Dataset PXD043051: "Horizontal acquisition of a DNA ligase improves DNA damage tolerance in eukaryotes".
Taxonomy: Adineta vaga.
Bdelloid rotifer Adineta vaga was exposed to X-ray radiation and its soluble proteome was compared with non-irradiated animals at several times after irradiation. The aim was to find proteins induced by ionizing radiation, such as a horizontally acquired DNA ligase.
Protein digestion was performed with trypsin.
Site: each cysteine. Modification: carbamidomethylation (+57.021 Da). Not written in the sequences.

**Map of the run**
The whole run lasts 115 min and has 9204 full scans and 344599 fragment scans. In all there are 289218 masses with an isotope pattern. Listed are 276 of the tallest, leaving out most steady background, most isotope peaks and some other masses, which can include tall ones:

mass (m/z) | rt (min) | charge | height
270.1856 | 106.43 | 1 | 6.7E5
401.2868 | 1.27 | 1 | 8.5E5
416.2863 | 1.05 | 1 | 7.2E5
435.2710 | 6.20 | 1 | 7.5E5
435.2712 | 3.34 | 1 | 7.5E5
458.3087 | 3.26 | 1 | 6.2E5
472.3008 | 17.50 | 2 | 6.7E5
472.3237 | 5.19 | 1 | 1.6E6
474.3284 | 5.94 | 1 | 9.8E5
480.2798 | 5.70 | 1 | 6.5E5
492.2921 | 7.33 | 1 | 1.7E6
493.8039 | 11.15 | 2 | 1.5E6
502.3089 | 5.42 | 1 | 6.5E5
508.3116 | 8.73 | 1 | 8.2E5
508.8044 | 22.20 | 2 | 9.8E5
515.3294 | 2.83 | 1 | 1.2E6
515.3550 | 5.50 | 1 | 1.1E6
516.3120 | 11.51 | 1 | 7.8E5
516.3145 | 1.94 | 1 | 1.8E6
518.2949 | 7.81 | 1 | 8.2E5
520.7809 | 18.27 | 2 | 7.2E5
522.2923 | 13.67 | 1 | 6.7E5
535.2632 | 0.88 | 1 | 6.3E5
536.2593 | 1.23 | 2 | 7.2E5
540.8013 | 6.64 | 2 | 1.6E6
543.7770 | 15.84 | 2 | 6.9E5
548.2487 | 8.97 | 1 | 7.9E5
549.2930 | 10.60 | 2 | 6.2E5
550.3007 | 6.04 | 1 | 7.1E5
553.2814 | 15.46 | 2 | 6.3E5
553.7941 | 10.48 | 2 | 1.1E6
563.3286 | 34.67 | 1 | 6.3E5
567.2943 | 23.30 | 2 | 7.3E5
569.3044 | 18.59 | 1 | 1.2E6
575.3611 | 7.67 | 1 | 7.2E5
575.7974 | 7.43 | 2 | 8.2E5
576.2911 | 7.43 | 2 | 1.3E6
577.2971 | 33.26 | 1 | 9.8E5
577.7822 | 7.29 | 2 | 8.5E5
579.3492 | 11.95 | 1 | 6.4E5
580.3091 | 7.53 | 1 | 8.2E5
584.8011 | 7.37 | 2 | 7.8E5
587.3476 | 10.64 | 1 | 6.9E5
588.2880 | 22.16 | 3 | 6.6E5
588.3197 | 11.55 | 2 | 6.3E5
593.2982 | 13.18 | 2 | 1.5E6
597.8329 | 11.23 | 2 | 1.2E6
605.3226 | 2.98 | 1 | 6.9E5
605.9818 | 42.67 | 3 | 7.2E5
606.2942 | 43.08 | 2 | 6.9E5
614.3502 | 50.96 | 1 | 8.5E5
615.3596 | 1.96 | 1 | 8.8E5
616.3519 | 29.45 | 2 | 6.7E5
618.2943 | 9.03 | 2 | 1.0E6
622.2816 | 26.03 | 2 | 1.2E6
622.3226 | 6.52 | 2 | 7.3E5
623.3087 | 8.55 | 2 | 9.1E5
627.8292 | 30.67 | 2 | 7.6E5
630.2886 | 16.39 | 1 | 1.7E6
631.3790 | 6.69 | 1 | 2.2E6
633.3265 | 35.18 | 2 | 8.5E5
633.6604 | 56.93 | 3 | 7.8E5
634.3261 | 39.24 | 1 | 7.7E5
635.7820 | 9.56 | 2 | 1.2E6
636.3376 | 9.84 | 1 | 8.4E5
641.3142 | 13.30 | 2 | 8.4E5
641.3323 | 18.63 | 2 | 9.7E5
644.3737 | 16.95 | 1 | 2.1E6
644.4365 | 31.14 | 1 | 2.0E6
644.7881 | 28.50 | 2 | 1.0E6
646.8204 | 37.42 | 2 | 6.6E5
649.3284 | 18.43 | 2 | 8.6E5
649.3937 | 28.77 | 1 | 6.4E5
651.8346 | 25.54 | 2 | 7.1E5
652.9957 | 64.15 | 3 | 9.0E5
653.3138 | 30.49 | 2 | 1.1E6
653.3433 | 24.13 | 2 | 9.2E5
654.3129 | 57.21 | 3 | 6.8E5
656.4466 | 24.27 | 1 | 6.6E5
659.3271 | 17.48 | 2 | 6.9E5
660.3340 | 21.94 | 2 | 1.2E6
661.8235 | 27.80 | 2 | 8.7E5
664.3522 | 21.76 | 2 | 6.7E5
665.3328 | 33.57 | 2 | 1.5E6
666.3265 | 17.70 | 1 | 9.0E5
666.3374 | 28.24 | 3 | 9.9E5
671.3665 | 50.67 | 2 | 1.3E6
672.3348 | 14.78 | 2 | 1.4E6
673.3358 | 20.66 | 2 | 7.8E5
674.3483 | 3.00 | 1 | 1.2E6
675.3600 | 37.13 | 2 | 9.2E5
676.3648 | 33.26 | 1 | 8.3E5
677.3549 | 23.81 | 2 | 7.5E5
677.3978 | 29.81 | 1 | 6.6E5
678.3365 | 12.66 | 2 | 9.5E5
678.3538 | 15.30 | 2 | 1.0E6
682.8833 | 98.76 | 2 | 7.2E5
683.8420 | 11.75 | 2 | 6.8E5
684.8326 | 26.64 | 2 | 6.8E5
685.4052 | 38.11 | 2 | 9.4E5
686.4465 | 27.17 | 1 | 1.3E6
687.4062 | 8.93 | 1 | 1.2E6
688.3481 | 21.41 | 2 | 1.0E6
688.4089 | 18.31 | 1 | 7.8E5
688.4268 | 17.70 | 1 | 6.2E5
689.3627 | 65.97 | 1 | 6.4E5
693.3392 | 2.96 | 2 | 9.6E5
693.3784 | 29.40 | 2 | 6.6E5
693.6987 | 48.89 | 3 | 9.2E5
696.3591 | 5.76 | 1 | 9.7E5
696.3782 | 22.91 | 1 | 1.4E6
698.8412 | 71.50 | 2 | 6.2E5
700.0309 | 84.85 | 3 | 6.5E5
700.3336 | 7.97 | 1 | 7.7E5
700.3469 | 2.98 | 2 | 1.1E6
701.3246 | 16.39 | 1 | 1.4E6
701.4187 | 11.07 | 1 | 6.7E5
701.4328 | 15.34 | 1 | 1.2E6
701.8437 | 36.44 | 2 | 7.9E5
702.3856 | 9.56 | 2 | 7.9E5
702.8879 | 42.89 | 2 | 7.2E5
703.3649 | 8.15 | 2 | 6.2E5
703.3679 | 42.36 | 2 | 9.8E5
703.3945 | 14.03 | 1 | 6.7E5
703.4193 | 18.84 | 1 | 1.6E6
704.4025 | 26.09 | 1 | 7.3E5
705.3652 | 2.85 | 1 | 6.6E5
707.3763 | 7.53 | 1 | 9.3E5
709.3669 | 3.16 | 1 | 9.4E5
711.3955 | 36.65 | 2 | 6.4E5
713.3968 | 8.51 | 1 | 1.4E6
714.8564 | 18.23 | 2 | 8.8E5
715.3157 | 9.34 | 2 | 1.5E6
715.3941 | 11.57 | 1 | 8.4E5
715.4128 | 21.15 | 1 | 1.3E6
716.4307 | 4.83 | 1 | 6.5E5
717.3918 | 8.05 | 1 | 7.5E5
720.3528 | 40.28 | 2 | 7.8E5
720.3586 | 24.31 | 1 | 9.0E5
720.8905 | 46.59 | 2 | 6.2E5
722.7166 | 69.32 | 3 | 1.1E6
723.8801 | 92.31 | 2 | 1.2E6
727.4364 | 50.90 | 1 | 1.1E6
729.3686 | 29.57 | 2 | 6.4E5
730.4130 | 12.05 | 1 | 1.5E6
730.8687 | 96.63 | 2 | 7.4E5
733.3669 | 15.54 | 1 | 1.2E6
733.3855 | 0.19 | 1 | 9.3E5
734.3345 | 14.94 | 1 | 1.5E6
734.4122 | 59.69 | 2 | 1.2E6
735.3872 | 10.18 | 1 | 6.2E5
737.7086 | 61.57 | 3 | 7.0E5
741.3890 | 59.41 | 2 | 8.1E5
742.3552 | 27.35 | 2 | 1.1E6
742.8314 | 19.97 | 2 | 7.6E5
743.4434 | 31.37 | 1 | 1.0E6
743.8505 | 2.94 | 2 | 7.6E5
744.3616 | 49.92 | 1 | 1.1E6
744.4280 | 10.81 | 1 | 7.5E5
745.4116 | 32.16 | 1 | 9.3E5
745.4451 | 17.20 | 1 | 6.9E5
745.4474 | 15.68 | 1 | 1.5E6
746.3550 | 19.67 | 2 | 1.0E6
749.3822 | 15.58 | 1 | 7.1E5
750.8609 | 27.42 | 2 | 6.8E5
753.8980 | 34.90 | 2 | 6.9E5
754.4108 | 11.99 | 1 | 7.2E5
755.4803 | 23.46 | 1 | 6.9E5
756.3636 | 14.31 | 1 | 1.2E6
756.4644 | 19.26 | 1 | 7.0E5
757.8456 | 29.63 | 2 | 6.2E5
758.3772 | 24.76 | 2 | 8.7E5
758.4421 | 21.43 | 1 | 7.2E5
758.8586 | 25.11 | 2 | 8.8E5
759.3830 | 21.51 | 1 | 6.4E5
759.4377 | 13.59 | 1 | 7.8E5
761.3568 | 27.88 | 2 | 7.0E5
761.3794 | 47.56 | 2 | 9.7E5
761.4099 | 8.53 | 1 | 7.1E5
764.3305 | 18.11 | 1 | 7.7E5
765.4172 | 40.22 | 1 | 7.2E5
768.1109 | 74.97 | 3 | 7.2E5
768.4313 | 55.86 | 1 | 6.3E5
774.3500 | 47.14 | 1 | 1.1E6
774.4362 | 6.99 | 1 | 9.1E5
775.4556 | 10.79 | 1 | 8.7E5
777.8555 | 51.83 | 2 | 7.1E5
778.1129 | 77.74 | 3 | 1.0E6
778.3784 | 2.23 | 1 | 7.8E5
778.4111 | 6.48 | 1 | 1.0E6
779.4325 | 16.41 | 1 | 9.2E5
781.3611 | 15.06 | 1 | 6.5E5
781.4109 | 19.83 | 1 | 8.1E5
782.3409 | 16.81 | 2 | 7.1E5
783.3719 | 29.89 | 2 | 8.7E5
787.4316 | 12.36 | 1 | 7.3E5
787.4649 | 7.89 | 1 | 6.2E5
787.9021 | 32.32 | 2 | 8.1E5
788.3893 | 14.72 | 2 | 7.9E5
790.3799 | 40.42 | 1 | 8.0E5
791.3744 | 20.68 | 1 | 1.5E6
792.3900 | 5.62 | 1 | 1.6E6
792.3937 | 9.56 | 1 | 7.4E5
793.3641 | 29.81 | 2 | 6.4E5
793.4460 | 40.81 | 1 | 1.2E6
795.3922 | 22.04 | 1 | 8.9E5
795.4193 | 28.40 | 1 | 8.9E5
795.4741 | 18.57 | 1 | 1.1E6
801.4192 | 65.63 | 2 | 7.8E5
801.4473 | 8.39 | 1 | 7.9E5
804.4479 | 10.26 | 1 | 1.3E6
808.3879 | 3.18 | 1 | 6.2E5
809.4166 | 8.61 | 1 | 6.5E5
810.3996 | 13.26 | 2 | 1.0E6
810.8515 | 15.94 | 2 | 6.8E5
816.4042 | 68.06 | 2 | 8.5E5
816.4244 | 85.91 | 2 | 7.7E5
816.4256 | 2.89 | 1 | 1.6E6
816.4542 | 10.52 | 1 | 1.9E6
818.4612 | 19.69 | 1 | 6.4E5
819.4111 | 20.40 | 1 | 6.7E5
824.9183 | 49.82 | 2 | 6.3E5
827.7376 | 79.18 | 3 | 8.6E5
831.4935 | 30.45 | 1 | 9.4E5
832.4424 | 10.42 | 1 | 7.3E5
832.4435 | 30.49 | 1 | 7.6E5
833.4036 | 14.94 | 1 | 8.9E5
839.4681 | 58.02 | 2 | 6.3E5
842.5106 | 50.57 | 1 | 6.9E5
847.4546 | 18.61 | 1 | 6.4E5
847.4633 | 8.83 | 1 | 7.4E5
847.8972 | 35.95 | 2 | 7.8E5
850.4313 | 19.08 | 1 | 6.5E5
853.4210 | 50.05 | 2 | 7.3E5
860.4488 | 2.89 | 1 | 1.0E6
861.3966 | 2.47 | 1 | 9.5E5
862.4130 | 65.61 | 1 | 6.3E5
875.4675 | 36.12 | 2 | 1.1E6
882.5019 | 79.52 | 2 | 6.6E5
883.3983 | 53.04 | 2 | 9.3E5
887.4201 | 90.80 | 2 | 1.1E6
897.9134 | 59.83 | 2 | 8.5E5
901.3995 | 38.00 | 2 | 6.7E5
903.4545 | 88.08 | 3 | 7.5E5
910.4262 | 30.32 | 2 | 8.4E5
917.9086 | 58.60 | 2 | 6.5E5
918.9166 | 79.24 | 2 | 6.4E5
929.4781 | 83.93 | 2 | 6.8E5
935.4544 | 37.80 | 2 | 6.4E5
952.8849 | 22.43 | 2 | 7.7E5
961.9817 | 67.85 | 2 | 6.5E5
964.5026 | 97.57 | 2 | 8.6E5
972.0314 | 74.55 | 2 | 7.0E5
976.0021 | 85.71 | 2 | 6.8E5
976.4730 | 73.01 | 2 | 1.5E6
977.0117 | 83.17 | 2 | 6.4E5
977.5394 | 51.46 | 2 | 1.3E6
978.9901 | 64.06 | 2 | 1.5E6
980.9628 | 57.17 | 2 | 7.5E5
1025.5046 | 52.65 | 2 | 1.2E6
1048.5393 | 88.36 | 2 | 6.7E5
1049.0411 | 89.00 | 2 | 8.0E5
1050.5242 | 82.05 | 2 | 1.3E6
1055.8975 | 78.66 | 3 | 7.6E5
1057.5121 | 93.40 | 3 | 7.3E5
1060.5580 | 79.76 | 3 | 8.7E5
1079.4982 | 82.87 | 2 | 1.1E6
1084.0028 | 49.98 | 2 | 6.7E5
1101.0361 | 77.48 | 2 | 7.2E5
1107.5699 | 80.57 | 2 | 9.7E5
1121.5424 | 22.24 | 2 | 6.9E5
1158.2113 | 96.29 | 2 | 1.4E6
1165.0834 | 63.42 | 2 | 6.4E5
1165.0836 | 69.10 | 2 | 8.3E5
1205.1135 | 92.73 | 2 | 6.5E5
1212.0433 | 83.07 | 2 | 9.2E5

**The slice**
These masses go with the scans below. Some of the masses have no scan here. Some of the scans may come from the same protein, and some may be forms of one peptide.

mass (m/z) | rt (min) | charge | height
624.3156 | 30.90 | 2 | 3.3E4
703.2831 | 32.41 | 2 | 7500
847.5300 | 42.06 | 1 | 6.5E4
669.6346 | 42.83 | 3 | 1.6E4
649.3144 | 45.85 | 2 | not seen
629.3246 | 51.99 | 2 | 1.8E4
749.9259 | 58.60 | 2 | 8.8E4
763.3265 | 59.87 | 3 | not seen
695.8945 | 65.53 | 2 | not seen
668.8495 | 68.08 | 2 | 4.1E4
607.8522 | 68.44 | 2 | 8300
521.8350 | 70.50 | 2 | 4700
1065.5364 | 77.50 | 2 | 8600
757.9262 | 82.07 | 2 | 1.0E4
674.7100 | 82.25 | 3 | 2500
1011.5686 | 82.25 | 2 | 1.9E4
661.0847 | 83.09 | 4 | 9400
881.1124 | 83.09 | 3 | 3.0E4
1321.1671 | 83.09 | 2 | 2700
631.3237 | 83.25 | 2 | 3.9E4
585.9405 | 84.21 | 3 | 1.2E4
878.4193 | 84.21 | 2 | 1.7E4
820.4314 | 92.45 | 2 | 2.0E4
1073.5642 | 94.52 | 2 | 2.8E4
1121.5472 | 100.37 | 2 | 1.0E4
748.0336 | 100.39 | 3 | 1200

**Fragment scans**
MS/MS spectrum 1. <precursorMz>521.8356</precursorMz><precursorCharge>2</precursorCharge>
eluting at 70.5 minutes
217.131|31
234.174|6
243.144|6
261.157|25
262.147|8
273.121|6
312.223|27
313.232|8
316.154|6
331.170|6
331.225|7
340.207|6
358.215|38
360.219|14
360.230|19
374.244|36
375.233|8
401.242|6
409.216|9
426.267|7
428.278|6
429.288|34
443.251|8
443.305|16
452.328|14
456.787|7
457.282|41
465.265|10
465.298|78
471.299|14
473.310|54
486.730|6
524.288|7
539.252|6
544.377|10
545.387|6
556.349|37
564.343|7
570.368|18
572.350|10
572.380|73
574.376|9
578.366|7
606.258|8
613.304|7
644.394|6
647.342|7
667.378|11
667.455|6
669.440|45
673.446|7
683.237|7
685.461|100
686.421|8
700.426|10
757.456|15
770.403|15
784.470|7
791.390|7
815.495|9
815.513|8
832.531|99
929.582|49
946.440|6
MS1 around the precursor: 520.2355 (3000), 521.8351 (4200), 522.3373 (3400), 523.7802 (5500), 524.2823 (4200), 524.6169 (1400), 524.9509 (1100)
Best match: LPFIVVLNK
Match confidence: probable
Lower-ranked matches: none
From: GPN-loop GTPase (EDS130_LOCUS2552, A0A813PZ85, Adineta ricciae)
Peaks accounted for:
243.144  y2-H2O
261.157  y2
340.207  b3-H2O
358.215  b3
360.230  int. FIV
374.244  y3
443.305  a4
456.787  y8-NH3++
457.282  int. PFIV
465.298  y8++
471.299  b4
473.310  y4
556.349  int. PFIVV
570.368  b5
572.380  y5
669.440  b6
685.461  y6
815.513  y7-NH3
832.531  y7
929.582  y8

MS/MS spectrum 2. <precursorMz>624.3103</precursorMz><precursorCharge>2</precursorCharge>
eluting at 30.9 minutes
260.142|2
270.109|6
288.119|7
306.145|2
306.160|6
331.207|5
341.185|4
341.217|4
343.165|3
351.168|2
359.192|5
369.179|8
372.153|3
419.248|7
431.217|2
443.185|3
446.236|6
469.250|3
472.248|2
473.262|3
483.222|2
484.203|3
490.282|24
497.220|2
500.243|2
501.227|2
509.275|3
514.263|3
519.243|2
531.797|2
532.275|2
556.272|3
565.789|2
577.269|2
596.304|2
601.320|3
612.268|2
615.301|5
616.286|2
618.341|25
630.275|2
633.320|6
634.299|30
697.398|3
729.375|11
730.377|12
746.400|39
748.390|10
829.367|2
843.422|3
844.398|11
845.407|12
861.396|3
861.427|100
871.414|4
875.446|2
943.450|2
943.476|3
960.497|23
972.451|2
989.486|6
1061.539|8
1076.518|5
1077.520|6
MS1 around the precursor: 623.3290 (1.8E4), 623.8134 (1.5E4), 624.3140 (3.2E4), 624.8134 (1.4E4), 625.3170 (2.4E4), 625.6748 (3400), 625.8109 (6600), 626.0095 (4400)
Best match: ADSIDQQALMR
Match confidence: confident
Lower-ranked matches: none
From: a variant or close relative of Uncharacterized protein (XAT740_LOCUS56738, A0A816FE63, Adineta ricciae)
Peaks accounted for:
306.160  y2
369.179  b4-H2O
372.153  int. DQQ
419.248  y3
431.217  y7++
484.203  b5-H2O
490.282  y4
601.320  y5-NH3
612.268  b6-H2O
615.301  p-H2O++
618.341  y5
630.275  b6
729.375  y6-NH3
746.400  y6
829.367  b8
843.422  y7-H2O
844.398  y7-NH3
845.407  y7-NH3 iso1
861.427  y7
1061.539  y9

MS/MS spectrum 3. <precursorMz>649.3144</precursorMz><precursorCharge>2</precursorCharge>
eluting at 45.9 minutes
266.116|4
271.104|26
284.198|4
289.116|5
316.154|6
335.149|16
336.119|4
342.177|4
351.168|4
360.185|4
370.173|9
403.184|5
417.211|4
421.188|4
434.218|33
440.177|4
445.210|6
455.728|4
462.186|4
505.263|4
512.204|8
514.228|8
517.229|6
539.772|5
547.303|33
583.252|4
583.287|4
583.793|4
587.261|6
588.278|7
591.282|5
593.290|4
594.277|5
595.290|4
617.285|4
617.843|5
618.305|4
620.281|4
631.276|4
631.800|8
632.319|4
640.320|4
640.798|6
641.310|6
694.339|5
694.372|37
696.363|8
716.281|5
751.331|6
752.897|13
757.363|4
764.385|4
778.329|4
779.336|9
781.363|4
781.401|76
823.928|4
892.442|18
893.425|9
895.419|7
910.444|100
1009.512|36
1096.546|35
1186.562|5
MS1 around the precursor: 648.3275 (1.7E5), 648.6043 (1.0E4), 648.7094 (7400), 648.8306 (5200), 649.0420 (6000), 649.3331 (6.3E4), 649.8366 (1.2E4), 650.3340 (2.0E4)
Best match: NSSVESFIVCR
Match confidence: confident
Lower-ranked matches: none
From: Putative tRNA (cytidine(32)/guanosine(34)-2'-O)-methyltransferase (EDS130_LOCUS16959, A0A814JXK0, Adineta ricciae)
Peaks accounted for:
271.104  b3-H2O
289.116  b3
316.154  int. SVE
335.149  y2
370.173  b4-H2O
403.184  int. SSVE
434.218  y3
455.728  y7++
505.263  y8++
517.229  b5
539.772  y9-H2O++
547.303  y4
583.287  y10-H2O++
583.793  y10-H2O++ iso1
640.320  p-H2O++
640.798  p-NH3++
694.372  y5
751.331  b7
764.385  y6-NH3
781.401  y6
892.442  y7-H2O
893.425  y7-NH3
910.444  y7
1009.512  y8
1096.546  y9

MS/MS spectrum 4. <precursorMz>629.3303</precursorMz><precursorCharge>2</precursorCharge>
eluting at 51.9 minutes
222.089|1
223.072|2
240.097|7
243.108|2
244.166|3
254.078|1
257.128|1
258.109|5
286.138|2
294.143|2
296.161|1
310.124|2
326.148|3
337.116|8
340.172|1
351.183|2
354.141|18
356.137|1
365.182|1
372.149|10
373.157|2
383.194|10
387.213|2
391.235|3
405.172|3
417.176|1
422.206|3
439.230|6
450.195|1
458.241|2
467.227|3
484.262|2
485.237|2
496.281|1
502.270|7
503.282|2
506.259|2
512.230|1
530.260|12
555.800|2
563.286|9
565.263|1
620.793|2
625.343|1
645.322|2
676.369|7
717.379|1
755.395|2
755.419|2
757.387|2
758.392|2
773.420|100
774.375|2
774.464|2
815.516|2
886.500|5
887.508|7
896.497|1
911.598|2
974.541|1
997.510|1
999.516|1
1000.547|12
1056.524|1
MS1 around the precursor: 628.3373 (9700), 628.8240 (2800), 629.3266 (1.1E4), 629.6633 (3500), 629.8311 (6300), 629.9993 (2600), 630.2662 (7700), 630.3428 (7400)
Best match: EQNIPLGDFPK
Match confidence: confident
Lower-ranked matches: none
From: a variant or close relative of Uncharacterized protein (XAT740_LOCUS56738, A0A816FE63, Adineta ricciae)
Peaks accounted for:
240.097  b2-H2O
243.108  int. QN
244.166  y2
258.109  b2
286.138  int. LGD
354.141  b3-H2O
372.149  b3
383.194  int. PLGD
387.213  y7++
391.235  y3
417.176  int. GDFP
467.227  b4-H2O
485.237  b4
506.259  y4
530.260  int. PLGDF
555.800  y10-H2O++
563.286  y5
565.263  b5-NH3
676.369  y6
755.419  y7-H2O
773.420  y7
886.500  y8
1000.547  y9

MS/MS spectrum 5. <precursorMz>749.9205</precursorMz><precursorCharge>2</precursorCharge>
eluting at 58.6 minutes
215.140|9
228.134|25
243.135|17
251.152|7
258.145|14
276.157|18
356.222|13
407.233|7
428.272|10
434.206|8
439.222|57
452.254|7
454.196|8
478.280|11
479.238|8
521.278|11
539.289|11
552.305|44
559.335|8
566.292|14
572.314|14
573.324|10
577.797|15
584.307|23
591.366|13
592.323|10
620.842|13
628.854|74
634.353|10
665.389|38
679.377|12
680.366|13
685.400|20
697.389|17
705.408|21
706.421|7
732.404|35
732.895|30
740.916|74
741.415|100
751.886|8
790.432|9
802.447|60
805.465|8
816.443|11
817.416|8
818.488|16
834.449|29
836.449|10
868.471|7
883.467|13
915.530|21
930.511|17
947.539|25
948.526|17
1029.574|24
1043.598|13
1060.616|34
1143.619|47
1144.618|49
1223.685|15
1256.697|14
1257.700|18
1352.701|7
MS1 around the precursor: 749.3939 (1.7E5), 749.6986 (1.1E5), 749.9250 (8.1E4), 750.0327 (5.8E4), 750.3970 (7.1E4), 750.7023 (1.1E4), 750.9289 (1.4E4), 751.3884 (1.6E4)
Best match: ELINNLHLIYEK
Match confidence: confident
Lower-ranked matches: none
From: a variant or close relative of Uncharacterized protein (XAT740_LOCUS56738, A0A816FE63, Adineta ricciae)
Peaks accounted for:
215.140  a2
228.134  int. IN
243.135  b2
251.152  int. LH
258.145  y2-H2O
276.157  y2
356.222  b3
439.222  y3
452.254  b4-H2O
478.280  int. NLHL
479.238  int. NNLH
552.305  y4
566.292  b5-H2O
572.314  y9++
584.307  b5
628.854  y10++
665.389  y5
679.377  b6-H2O
680.366  b6-NH3
685.400  y11++
697.389  b6
740.916  p-H2O++
741.415  p-NH3++
802.447  y6
816.443  b7-H2O
817.416  b7-NH3
834.449  b7
915.530  y7
930.511  b8-NH3
947.539  b8
1029.574  y8
1043.598  b9-NH3
1060.616  b9
1143.619  y9
1144.618  y9 iso1
1223.685  b10
1256.697  y10
1257.700  y10 iso1

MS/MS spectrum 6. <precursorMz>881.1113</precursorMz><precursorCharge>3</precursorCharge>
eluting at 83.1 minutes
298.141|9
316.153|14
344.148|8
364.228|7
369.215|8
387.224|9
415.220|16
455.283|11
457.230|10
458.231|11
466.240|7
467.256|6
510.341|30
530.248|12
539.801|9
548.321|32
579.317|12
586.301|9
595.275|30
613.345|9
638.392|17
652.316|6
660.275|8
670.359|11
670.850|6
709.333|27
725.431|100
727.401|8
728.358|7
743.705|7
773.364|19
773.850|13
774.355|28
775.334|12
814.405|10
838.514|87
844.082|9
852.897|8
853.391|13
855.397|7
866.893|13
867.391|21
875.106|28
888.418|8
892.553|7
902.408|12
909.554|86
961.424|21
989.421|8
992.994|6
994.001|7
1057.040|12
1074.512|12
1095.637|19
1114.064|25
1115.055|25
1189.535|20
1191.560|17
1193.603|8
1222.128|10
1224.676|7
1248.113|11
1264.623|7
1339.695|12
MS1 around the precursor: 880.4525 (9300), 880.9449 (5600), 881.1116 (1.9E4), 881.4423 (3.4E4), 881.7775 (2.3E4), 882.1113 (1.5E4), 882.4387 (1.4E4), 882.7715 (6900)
Best match: LSDVDKDGMLDIDEWALSQHLIK
Match confidence: confident
Lower-ranked matches: none
From: a variant or close relative of Uncharacterized protein (XAT740_LOCUS56738, A0A816FE63, Adineta ricciae)
Peaks accounted for:
298.141  b3-H2O
316.153  b3
344.148  int. DID
387.224  a4
415.220  b4
455.283  y8++
457.230  int. LDID
466.240  int. LSQH
510.341  y4
530.248  b5
539.801  y9-NH3++
548.321  y9++
595.275  b11++
638.392  y5
670.359  y11++
709.333  b13++
725.431  y6
773.364  b7
773.850  b14++
814.405  y21+++
838.514  y7
866.893  b15++
867.391  b15++ iso1
875.106  p-H2O+++
902.408  b16++
909.554  y8
961.424  b9
1074.512  b10
1095.637  y9
1114.064  y19++
1189.535  b11
1191.560  b21++
1224.676  y10
1248.113  b22++
1264.623  y22++
1339.695  y11

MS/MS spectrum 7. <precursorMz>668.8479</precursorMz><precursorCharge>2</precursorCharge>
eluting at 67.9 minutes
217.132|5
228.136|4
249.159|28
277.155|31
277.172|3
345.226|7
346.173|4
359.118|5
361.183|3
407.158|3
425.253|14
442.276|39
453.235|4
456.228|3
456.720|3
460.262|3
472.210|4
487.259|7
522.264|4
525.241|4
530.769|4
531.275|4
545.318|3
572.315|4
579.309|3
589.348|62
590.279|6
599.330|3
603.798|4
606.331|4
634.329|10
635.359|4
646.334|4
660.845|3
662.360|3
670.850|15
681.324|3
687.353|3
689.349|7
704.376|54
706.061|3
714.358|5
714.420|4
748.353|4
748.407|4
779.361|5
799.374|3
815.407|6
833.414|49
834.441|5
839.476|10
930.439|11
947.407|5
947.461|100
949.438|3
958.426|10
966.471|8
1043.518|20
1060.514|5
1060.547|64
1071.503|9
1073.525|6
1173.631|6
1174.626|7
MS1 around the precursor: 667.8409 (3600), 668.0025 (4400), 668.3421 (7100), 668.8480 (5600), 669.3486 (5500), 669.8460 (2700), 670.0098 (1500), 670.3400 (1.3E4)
Best match: YLLNEDFPGIR
Match confidence: confident
Lower-ranked matches: none
From: Uncharacterized protein (XAT740_LOCUS56738, A0A816FE63, Adineta ricciae)
Peaks accounted for:
228.136  int. LN
249.159  a2
277.155  b2
345.226  y3
359.118  int. NED
425.253  y4-NH3
442.276  y4
487.259  b4-NH3
522.264  y9-NH3++
589.348  y5
687.353  y6-NH3
704.376  y6
748.353  b6
815.407  y7-H2O
833.414  y7
930.439  y8-NH3
947.461  y8
1043.518  y9-NH3
1060.547  y9
1173.631  y10
1174.626  y10 iso1

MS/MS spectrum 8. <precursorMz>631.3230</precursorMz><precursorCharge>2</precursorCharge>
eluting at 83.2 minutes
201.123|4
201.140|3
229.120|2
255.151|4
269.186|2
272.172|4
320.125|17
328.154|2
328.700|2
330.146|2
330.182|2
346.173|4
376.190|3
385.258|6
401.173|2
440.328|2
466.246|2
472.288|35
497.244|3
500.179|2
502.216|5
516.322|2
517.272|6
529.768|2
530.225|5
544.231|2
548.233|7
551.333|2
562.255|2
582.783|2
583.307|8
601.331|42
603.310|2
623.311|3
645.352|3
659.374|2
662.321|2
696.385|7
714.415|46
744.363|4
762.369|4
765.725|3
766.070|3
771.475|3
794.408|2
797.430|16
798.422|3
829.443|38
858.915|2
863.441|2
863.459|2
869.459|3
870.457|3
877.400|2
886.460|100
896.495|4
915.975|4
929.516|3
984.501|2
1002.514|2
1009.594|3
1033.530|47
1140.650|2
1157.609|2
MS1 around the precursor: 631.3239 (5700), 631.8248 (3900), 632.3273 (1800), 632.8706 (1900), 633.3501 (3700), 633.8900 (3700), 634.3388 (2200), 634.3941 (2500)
Best match: DLFGDLESLPR
Match confidence: confident
Lower-ranked matches: none
From: a variant or close relative of Uncharacterized protein (XAT740_LOCUS56738, A0A816FE63, Adineta ricciae)
Peaks accounted for:
201.123  a2
229.120  b2
272.172  y2
320.125  int. FGD
376.190  b3
385.258  y3
472.288  y4
517.272  y9++
530.225  b5-H2O
548.233  b5
601.331  y5
714.415  y6
829.443  y7
877.400  b8
886.460  y8
1033.530  y9

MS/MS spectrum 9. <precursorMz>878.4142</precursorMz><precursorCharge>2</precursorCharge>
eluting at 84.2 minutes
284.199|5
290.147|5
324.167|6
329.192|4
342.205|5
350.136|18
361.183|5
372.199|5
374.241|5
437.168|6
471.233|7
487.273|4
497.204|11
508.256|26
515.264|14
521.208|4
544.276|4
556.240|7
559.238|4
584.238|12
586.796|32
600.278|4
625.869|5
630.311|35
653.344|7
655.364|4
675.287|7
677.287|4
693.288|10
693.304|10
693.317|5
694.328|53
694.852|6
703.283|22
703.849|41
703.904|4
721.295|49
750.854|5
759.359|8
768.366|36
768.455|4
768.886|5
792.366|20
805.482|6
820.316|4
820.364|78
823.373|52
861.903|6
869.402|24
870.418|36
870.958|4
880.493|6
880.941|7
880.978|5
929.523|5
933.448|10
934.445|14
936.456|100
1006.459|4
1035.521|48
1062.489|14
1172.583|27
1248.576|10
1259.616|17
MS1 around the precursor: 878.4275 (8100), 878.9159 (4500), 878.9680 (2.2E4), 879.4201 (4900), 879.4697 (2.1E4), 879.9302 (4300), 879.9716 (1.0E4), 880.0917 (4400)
Best match: GYEFSHVLEWFADR
Match confidence: confident
Lower-ranked matches: none
From: a variant or close relative of Uncharacterized protein (XAT740_LOCUS56738, A0A816FE63, Adineta ricciae)
Peaks accounted for:
290.147  y2
324.167  int. SHV
342.205  int. VLE
350.136  b3
361.183  y3
471.233  int. FSHV
497.204  b4
508.256  y4
556.240  a5
584.238  b5
586.796  y9++
630.311  y10++
693.304  a6
694.328  y5
694.852  y11-H2O++
703.283  b6-H2O
703.849  y11++
721.295  b6
759.359  y12-H2O++
768.366  y12++
792.366  a7
820.364  b7
823.373  y6
869.402  p-H2O++
933.448  b8
936.456  y7
1035.521  y8
1062.489  b9
1172.583  y9
1248.576  b10
1259.616  y10

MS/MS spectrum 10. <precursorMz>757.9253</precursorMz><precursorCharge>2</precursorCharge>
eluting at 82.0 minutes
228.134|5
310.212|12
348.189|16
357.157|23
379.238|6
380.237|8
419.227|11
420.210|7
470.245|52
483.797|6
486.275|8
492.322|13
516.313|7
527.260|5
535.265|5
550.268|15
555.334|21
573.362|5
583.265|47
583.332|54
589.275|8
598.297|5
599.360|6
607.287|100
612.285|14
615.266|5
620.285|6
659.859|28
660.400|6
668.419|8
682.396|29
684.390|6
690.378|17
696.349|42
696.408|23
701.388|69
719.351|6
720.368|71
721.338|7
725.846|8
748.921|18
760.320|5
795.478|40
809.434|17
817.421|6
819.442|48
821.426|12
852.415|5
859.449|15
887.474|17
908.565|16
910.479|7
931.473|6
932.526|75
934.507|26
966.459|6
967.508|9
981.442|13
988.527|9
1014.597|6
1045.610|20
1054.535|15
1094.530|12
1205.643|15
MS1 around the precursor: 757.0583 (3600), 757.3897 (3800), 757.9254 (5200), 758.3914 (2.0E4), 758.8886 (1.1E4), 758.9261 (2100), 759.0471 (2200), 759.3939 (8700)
Best match: LPVCILVLGMAGSGK
Match confidence: confident
Lower-ranked matches: none
From: GPN-loop GTPase (EDS130_LOCUS2552, A0A813PZ85, Adineta ricciae)
Peaks accounted for:
310.212  b3
348.189  y4
357.157  int. PVC
419.227  y5
470.245  b4
486.275  int. VCIL
550.268  y6
555.334  a5
583.332  b5
589.275  y7-H2O
607.287  y7
668.419  a6
682.396  int. PVCILV
696.408  b6
701.388  y14++
720.368  y8
748.921  p-H2O++
795.478  b7
819.442  y9
908.565  b8
932.526  y10
1045.610  y11
1205.643  y12

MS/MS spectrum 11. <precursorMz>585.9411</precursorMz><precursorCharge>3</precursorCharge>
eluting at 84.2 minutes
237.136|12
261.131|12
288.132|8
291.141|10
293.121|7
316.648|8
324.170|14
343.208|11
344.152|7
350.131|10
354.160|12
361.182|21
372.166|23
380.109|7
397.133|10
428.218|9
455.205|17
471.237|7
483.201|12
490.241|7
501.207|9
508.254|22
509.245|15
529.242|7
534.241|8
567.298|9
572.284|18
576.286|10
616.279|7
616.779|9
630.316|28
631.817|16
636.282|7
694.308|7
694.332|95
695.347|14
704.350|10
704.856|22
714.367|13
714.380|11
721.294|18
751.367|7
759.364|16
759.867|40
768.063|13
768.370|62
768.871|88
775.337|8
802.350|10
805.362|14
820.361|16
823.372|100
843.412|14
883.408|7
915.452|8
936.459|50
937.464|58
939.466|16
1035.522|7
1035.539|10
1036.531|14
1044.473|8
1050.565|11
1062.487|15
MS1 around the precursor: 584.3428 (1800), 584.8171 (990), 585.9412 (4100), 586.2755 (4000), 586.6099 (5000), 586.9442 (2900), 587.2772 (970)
Same neutral mass as scan 9, in a different charge state and at about the same time. Shared peaks include scan 9's y3, y4, y5, y6, y7, y8, y10++ and y12++.
Best match: GYEFSHVLEWFADR
Match confidence: confident
Lower-ranked matches: none
From: a variant or close relative of Uncharacterized protein (XAT740_LOCUS56738, A0A816FE63, Adineta ricciae)
Peaks accounted for:
237.136  int. HV
344.152  y3-NH3
350.131  b3
361.182  y3
372.166  int. FSH
471.237  int. FSHV
490.241  y4-H2O
501.207  int. EFSH
508.254  y4
630.316  y10++
694.332  y5
721.294  b6
759.364  y12-H2O++
759.867  y12-NH3++
768.370  y12++
768.871  y12++ iso1
802.350  b7-H2O
805.362  y6-H2O
820.361  b7
823.372  y6
936.459  y7
937.464  y7 iso1
1035.522  y8
1044.473  b9-H2O
1062.487  b9

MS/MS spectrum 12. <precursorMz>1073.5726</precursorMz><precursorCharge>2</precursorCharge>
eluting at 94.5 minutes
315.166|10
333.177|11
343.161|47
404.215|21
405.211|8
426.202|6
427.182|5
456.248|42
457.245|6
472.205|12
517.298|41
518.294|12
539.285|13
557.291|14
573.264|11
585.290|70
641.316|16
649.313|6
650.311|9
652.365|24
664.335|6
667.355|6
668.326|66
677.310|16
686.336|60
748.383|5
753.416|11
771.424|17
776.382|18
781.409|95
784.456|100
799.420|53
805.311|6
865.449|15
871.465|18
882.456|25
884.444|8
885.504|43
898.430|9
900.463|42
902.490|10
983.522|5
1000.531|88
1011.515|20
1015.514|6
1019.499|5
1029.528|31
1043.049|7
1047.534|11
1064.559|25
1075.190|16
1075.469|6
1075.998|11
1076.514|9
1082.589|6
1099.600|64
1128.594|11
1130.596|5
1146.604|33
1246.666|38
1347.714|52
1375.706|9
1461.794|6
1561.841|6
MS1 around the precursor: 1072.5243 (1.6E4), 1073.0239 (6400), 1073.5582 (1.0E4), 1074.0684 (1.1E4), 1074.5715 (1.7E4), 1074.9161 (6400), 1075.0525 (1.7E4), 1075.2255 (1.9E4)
Best match: NDILETITFVDTPGILAGEK
Match confidence: confident
Lower-ranked matches: none
From: a variant or close relative of Uncharacterized protein (XAT740_LOCUS56738, A0A816FE63, Adineta ricciae)
Peaks accounted for:
315.166  a3
333.177  y3
343.161  b3
404.215  y4
456.248  b4
517.298  y5
557.291  a5
585.290  b5
668.326  b6-H2O
686.336  b6
771.424  a7
781.409  b7-H2O
784.456  y8
799.420  b7
882.456  b8-H2O
885.504  y9
900.463  b8
902.490  y17++
1000.531  y10
1029.528  b9-H2O
1047.534  b9
1064.559  p-H2O++
1099.600  y11
1128.594  b10-H2O
1146.604  b10
1246.666  y12
1347.714  y13
1561.841  y15

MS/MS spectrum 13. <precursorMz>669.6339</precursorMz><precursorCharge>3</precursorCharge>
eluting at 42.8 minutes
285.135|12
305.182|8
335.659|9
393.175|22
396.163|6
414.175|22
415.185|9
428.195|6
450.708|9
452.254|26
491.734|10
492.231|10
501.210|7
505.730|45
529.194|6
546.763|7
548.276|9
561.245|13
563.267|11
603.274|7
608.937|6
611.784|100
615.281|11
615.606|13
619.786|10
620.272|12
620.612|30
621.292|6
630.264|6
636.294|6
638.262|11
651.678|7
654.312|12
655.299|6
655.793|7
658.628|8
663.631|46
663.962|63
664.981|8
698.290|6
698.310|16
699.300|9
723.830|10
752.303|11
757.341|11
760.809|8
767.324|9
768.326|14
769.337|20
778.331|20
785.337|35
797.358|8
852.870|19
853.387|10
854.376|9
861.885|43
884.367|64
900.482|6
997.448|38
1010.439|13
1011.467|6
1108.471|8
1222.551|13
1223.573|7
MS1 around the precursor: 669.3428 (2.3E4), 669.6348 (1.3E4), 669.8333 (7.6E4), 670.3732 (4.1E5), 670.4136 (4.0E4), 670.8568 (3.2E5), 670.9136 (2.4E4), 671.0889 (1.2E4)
Best match: FHEFHSPQLDDSDFSAK
Match confidence: confident
Lower-ranked matches: none
From: Uncharacterized protein (XAT740_LOCUS56738, A0A816FE63, Adineta ricciae)
Peaks accounted for:
285.135  b2
305.182  y3
393.175  b6++
396.163  b3-H2O
414.175  b3
452.254  y4
501.210  int. EFHS
505.730  b8++
561.245  b4
563.267  y10++
603.274  y11-NH3++
611.784  y11++
619.786  b10++
620.612  y16+++
636.294  y6-H2O
654.312  y6
655.299  y12++
663.631  p-H2O+++
663.962  p-NH3+++
698.310  b5
723.830  y13++
752.303  y7-NH3
757.341  a6
767.324  b6-H2O
769.337  y7
778.331  b13++
785.337  b6
797.358  y14++
852.870  y15-H2O++
853.387  y15-NH3++
861.885  y15++
884.367  y8
997.448  y9
1010.439  b8
1108.471  y10-NH3
1222.551  y11

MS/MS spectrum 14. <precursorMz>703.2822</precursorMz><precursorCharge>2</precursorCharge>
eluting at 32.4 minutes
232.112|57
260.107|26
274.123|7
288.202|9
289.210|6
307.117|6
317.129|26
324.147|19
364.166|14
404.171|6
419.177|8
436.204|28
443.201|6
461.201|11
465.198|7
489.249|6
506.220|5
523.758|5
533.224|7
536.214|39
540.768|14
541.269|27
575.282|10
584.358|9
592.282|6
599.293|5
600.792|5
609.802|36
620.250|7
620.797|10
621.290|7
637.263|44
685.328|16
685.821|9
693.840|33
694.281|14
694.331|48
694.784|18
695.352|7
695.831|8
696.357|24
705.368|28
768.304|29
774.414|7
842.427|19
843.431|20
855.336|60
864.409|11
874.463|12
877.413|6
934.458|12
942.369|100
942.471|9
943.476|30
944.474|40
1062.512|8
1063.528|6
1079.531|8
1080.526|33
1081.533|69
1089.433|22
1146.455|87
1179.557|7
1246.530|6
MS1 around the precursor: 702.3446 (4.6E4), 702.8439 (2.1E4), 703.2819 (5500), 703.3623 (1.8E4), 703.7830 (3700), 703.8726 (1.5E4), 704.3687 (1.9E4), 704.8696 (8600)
Best match: CVGFSSMTGDGCK
Match confidence: confident
Lower-ranked matches: none
From: GPN-loop GTPase (EDS130_LOCUS2552, A0A813PZ85, Adineta ricciae)
Peaks accounted for:
232.112  a2
260.107  b2
317.129  b3
364.166  y3
533.224  b5-H2O
536.214  y5
620.250  b6-H2O
637.263  y6
694.281  p-H2O++
694.784  p-H2O++ iso1
768.304  y7
855.336  y8
942.369  y9
1089.433  y10
1146.455  y11

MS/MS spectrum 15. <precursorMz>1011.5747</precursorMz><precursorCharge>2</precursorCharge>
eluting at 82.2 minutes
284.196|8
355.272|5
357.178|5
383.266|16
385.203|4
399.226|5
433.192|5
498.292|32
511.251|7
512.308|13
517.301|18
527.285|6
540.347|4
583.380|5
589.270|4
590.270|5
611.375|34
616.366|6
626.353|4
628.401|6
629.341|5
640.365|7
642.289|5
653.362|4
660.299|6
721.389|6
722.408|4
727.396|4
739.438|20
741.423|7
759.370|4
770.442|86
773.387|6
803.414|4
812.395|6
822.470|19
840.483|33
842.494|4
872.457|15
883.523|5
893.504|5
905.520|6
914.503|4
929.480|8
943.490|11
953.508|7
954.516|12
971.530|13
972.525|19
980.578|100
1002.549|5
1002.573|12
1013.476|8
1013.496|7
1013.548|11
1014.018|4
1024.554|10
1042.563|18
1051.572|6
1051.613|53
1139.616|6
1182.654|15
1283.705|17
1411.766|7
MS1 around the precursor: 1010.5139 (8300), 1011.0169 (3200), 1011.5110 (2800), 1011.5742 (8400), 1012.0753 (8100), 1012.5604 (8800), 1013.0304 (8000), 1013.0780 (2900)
Best match: IVAVDLQTMAPLPGVEQIK
Match confidence: confident
Lower-ranked matches: none
From: Putative tRNA (cytidine(32)/guanosine(34)-2'-O)-methyltransferase (EDS130_LOCUS16959, A0A814JXK0, Adineta ricciae)
Peaks accounted for:
284.196  b3
355.272  a4
357.178  int. DLQ
383.266  b4
399.226  int. AVDL
498.292  b5
511.251  int. PGVEQ
517.301  y4
583.380  a6
611.375  b6
616.366  y5
722.408  b7-NH3
739.438  b7
770.442  y7
822.470  b8-H2O
840.483  b8
883.523  y8
953.508  b9-H2O
971.530  b9
980.578  y9
1002.573  p-H2O++
1024.554  b10-H2O
1042.563  b10
1051.613  y10
1139.616  b11
1182.654  y11
1283.705  y12
1411.766  y13

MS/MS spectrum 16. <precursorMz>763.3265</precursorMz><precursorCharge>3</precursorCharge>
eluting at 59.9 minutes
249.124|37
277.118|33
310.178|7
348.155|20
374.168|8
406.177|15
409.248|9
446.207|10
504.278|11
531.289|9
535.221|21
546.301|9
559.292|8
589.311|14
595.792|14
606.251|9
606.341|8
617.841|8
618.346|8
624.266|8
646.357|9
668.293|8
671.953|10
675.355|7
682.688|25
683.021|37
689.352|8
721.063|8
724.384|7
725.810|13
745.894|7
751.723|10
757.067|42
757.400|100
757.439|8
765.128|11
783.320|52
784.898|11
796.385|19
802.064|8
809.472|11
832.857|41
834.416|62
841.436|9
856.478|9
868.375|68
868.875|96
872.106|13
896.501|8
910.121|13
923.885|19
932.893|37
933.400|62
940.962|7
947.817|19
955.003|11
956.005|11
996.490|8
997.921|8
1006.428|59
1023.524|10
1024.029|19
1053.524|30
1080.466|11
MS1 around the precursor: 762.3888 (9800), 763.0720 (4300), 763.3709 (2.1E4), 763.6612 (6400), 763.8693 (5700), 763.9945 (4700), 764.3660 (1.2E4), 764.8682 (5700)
Best match: EFFEAVDDACHEYEHVYK
Match confidence: confident
Lower-ranked matches: none
From: GPN-loop GTPase (EDS130_LOCUS2552, A0A813PZ85, Adineta ricciae)
Peaks accounted for:
249.124  a2
277.118  b2
310.178  y2
348.155  int. FEA
406.177  b3-H2O
409.248  y3
535.221  b4-H2O
546.301  y4
606.251  b5-H2O
624.266  b5
668.293  y10++
675.355  y5
725.810  y11++
783.320  y12++
832.857  y13++
868.375  y14++
868.875  y14++ iso1
923.885  y15-H2O++
932.893  y15++
933.400  y15++ iso1
997.921  y16-NH3++
1006.428  y16++

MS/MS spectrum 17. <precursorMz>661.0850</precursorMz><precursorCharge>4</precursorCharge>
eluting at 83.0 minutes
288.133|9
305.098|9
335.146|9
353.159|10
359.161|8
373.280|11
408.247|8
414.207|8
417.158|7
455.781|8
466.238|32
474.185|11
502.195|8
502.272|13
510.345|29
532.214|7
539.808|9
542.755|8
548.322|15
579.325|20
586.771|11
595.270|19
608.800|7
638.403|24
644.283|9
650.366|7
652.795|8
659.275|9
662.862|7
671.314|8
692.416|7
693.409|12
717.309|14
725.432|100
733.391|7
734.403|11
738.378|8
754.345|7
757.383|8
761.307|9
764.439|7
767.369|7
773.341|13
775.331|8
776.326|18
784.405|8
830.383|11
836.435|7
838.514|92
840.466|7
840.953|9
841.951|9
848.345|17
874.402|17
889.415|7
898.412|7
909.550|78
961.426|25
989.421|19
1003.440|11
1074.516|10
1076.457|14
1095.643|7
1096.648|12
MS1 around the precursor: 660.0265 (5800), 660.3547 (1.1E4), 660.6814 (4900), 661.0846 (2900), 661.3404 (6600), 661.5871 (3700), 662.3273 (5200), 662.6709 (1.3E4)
The same neutral mass as scan 6, in a different charge state and at about the same time. Recurring here: scan 6's b11++, y4, y5, y6, y7, y8, y9 and y9++.
Best match: LSDVDKDGMLDIDEWALSQHLIK
Match confidence: confident
Lower-ranked matches: none
From: a variant or close relative of Uncharacterized protein (XAT740_LOCUS56738, A0A816FE63, Adineta ricciae)
Peaks accounted for:
335.146  int. SQH-H2O
353.159  int. SQH
373.280  y3
466.238  int. LSQH
502.195  int. DEWA
510.345  y4
539.808  y9-NH3++
548.322  y9++
586.771  b11-NH3++
595.270  b11++
638.403  y5
725.432  y6
784.405  y13++
830.383  b8
838.514  y7
840.953  y14++
909.550  y8
961.426  b9
1074.516  b10
1095.643  y9

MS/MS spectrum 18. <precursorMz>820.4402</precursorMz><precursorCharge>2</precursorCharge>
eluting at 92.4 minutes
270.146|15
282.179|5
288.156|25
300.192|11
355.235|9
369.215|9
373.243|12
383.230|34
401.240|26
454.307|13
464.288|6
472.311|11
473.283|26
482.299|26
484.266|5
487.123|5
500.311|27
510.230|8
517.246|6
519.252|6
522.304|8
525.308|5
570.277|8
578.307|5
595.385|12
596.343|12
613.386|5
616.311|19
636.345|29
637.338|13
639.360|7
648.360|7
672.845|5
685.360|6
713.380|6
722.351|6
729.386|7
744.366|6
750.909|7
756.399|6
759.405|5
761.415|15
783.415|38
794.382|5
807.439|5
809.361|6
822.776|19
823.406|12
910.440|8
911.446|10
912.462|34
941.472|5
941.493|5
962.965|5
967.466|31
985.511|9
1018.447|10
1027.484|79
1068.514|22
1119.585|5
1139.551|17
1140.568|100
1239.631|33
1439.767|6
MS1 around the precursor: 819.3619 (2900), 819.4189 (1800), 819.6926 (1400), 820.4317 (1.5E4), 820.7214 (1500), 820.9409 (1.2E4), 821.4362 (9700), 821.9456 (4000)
Best match: SLSLVLDEFYANLR
Match confidence: confident
Lower-ranked matches: none
From: GPN-loop GTPase (EDS130_LOCUS2552, A0A813PZ85, Adineta ricciae)
Peaks accounted for:
270.146  b3-H2O
282.179  int. SLV-H2O
288.156  b3
300.192  int. SLV
373.243  a4
383.230  b4-H2O
401.240  b4
472.311  a5
473.283  y4
482.299  b5-H2O
500.311  b5
595.385  b6-H2O
613.386  b6
636.345  y5
783.415  y6
912.462  y7
1027.484  y8
1140.568  y9
1239.631  y10
1439.767  y12
Likely co-fragmented peptide: VSCLGVTEDGMAVATGSWDSFLR, charge 3, m/z 820.05; its peaks: b5 517.246, y4 522.304, b6 616.311, y6 823.406, y7 910.440, y8 967.466, b10 1018.447, y9 1068.514, y10 1139.551

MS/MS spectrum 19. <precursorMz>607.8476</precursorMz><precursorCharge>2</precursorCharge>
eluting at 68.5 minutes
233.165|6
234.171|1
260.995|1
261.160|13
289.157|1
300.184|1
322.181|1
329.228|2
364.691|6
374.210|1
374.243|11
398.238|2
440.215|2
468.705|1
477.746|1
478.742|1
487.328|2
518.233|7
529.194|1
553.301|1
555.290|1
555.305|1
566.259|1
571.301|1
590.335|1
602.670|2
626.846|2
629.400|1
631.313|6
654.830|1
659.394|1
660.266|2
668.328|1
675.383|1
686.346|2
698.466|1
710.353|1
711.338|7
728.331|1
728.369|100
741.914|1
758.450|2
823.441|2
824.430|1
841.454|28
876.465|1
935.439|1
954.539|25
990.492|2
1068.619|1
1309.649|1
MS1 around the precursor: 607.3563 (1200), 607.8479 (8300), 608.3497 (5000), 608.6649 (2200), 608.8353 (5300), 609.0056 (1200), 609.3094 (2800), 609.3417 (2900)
Best match: FLILPINDNR
Match confidence: confident
Lower-ranked matches: none
From: Ubiquitin-like protease family profile domain-containing protein (XAT740_LOCUS32076, A0A815I9T0, Adineta ricciae)
Peaks accounted for:
233.165  a2
261.160  b2
364.691  y6++
374.243  b3
440.215  int. PIND
487.328  b4
518.233  y4
631.313  y5
710.353  y6-H2O
711.338  y6-NH3
728.369  y6
823.441  y7-H2O
824.430  y7-NH3
841.454  y7
954.539  y8

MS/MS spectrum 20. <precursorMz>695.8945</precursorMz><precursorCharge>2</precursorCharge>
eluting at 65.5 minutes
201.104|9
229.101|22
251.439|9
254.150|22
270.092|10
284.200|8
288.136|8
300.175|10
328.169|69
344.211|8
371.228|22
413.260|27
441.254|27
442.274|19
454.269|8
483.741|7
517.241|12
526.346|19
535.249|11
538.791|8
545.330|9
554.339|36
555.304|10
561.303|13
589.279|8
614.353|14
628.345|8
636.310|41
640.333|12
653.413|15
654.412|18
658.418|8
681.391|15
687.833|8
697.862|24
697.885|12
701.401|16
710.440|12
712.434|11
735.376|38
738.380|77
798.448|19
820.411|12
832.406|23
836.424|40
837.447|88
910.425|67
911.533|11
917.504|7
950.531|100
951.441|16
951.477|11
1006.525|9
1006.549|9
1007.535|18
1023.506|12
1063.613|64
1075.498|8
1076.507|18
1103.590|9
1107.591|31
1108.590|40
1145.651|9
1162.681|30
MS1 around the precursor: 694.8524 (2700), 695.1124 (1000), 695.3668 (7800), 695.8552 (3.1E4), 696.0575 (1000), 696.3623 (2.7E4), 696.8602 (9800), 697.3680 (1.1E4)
Best match: PMVLLVGQYSVGK
Match confidence: confident
Lower-ranked matches: none
From: Uncharacterized protein (XAT740_LOCUS56738, A0A816FE63, Adineta ricciae)
Peaks accounted for:
201.104  a2
229.101  b2
300.175  a3
328.169  b3
413.260  a4
441.254  b4
526.346  a5
554.339  b5
653.413  b6
738.380  y7
820.411  y8-NH3
837.447  y8
950.531  y9
1063.613  y10
1145.651  y11-NH3
1162.681  y11

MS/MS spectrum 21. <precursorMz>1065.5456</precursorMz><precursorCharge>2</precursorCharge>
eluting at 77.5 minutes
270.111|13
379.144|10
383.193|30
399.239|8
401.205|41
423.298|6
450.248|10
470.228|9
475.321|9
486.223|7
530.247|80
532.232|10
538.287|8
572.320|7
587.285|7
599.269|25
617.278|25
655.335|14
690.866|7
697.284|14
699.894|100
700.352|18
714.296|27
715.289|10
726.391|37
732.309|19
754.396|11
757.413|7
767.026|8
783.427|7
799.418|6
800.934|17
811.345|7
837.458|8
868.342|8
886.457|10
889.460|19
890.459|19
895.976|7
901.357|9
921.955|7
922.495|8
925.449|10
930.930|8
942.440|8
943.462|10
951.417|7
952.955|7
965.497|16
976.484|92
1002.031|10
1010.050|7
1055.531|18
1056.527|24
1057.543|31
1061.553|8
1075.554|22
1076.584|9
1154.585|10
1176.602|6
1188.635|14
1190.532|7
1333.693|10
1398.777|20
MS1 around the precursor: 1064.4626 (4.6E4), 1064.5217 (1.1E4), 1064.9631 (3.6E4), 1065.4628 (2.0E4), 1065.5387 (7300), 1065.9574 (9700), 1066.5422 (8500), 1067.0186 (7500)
Best match: [Acetyl]-SASLESDPILVSYHDSIVR
Match confidence: confident
Lower-ranked matches: none
From: Ubiquitin-like protease family profile domain-containing protein (XAT740_LOCUS32076, A0A815I9T0, Adineta ricciae)
Peaks accounted for:
270.111  b3-H2O
383.193  b4-H2O
401.205  b4
423.298  int. PILV
530.247  b5
538.287  y9++
599.269  b6-H2O
617.278  b6
699.894  y12++
714.296  b7-H2O
726.391  y6
732.309  b7
757.413  y13++
800.934  y14++
811.345  b8-H2O
889.460  y7
890.459  y7 iso1
942.440  b9
965.497  y17++
976.484  y8
1055.531  b10
1056.527  p-H2O++
1057.543  y9-H2O
1075.554  y9
1154.585  b11
1188.635  y10
1398.777  y12

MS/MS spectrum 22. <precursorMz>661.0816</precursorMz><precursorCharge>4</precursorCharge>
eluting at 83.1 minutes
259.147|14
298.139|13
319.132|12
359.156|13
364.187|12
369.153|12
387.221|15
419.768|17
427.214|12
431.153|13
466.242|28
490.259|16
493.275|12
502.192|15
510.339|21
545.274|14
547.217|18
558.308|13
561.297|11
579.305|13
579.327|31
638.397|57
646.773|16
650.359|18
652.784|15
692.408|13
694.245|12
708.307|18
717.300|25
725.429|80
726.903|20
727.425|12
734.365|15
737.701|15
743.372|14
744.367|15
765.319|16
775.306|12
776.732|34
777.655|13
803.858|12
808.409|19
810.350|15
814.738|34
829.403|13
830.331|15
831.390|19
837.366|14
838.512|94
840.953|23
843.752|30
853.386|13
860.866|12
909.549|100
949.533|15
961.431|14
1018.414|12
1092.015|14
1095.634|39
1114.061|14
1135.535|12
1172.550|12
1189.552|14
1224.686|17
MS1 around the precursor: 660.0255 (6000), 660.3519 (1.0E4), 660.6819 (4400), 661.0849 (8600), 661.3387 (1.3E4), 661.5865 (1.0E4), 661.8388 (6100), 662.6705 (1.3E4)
Same precursor as scan 17 and at about the same time. Recurring here: that scan's b9, y4, y5, y6, y7, y8, y9 and y14++.
Best match: LSDVDKDGMLDIDEWALSQHLIK
Match confidence: probable
Lower-ranked matches: none
From: a variant or close relative of Uncharacterized protein (XAT740_LOCUS56738, A0A816FE63, Adineta ricciae)
Peaks accounted for:
298.139  b3-H2O
359.156  int. DKD
419.768  y7++
466.242  int. LSQH
502.192  int. DEWA
510.339  y4
638.397  y5
725.429  y6
726.903  y12++
838.512  y7
840.953  y14++
909.549  y8
961.431  b9
1095.634  y9
1114.061  y19++
1189.552  b11
1224.686  y10

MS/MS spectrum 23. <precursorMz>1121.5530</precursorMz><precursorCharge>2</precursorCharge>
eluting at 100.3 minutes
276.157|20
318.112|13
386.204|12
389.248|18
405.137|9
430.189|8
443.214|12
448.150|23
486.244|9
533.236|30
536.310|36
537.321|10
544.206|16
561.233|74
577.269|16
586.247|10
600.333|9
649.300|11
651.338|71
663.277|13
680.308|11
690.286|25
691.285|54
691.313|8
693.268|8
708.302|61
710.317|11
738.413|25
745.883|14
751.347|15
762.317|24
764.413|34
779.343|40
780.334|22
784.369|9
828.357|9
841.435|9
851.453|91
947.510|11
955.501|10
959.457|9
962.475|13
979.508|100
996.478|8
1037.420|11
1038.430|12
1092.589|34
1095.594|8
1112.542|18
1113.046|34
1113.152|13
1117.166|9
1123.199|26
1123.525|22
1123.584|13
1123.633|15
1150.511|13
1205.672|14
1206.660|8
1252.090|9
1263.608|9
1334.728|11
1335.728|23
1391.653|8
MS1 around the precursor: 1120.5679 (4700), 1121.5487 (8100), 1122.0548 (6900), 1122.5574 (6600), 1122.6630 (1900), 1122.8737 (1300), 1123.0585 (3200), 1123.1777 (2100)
Best match: MSDDLFAEQLLQSIDFLEK
Match confidence: confident
Lower-ranked matches: none
From: a variant or close relative of Ubiquitin-like protease family profile domain-containing protein (XAT740_LOCUS32076, A0A815I9T0, Adineta ricciae)
Peaks accounted for:
276.157  y2
536.310  y4
544.206  b5-H2O
651.338  y5
691.285  b6-H2O
762.317  b7-H2O
764.413  y6
780.334  b7
851.453  y7
962.475  y8-NH3
979.508  y8
1037.420  b9
1038.430  b9 iso1
1092.589  y9
1112.542  p-H2O++
1113.046  p-NH3++
1150.511  b10
1205.672  y10
1263.608  b11
1391.653  b12

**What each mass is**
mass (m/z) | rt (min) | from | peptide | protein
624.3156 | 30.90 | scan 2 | ADSIDQQALMR | a variant or close relative of Uncharacterized protein (A0A816FE63)
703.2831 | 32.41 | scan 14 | CVGFSSMTGDGCK | GPN-loop GTPase (A0A813PZ85)
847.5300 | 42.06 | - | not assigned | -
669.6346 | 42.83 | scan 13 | FHEFHSPQLDDSDFSAK | Uncharacterized protein (A0A816FE63)
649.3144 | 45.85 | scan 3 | NSSVESFIVCR | Putative tRNA (cytidine(32)/guanosine(34)-2'-O)-methyltransferase (A0A814JXK0)
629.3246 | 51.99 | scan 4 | EQNIPLGDFPK | a variant or close relative of Uncharacterized protein (A0A816FE63)
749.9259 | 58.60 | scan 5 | ELINNLHLIYEK | a variant or close relative of Uncharacterized protein (A0A816FE63)
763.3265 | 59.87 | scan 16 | EFFEAVDDACHEYEHVYK | GPN-loop GTPase (A0A813PZ85)
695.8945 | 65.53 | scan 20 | PMVLLVGQYSVGK | Uncharacterized protein (A0A816FE63)
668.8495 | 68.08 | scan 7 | YLLNEDFPGIR | Uncharacterized protein (A0A816FE63)
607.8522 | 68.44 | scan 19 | FLILPINDNR | Ubiquitin-like protease family profile domain-containing protein (A0A815I9T0)
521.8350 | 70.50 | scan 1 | LPFIVVLNK | GPN-loop GTPase (A0A813PZ85)
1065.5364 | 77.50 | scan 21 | [Acetyl]-SASLESDPILVSYHDSIVR | Ubiquitin-like protease family profile domain-containing protein (A0A815I9T0)
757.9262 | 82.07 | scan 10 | LPVCILVLGMAGSGK | GPN-loop GTPase (A0A813PZ85)
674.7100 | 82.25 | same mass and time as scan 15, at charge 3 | IVAVDLQTMAPLPGVEQIK | Putative tRNA (cytidine(32)/guanosine(34)-2'-O)-methyltransferase (A0A814JXK0)
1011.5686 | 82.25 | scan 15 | IVAVDLQTMAPLPGVEQIK | Putative tRNA (cytidine(32)/guanosine(34)-2'-O)-methyltransferase (A0A814JXK0)
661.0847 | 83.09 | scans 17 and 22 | LSDVDKDGMLDIDEWALSQHLIK | a variant or close relative of Uncharacterized protein (A0A816FE63)
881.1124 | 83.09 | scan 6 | LSDVDKDGMLDIDEWALSQHLIK | a variant or close relative of Uncharacterized protein (A0A816FE63)
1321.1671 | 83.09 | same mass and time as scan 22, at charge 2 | LSDVDKDGMLDIDEWALSQHLIK | a variant or close relative of Uncharacterized protein (A0A816FE63)
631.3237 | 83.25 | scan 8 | DLFGDLESLPR | a variant or close relative of Uncharacterized protein (A0A816FE63)
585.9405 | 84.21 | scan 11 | GYEFSHVLEWFADR | a variant or close relative of Uncharacterized protein (A0A816FE63)
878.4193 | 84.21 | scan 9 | GYEFSHVLEWFADR | a variant or close relative of Uncharacterized protein (A0A816FE63)
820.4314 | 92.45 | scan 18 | SLSLVLDEFYANLR | GPN-loop GTPase (A0A813PZ85)
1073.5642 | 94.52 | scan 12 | NDILETITFVDTPGILAGEK | a variant or close relative of Uncharacterized protein (A0A816FE63)
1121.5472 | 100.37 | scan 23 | MSDDLFAEQLLQSIDFLEK | a variant or close relative of Ubiquitin-like protease family profile domain-containing protein (A0A815I9T0)
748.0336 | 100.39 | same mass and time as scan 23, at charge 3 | MSDDLFAEQLLQSIDFLEK | a variant or close relative of Ubiquitin-like protease family profile domain-containing protein (A0A815I9T0)

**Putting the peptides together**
- Scans 1, 10, 14, 16 and 18: 5 peptides of GPN-loop GTPase (EDS130_LOCUS2552, A0A813PZ85, Adineta ricciae). These scans cover residues 25-39, 189-197 and 233-277 of its 372 residues.
- Scans 2, 4, 5, 6, 7, 8, 9, 11, 12, 13, 17, 20 and 22: 10 peptides of Uncharacterized protein (XAT740_LOCUS56738, A0A816FE63, Adineta ricciae) or of its close relatives.
- Scans 3 and 15: 2 peptides of Putative tRNA (cytidine(32)/guanosine(34)-2'-O)-methyltransferase (EDS130_LOCUS16959, A0A814JXK0, Adineta ricciae). These scans cover residues 76-94 and 197-207 of its 293 residues.
- Scans 19, 21 and 23: 3 peptides of Ubiquitin-like protease family profile domain-containing protein (XAT740_LOCUS32076, A0A815I9T0, Adineta ricciae) or of its close relatives.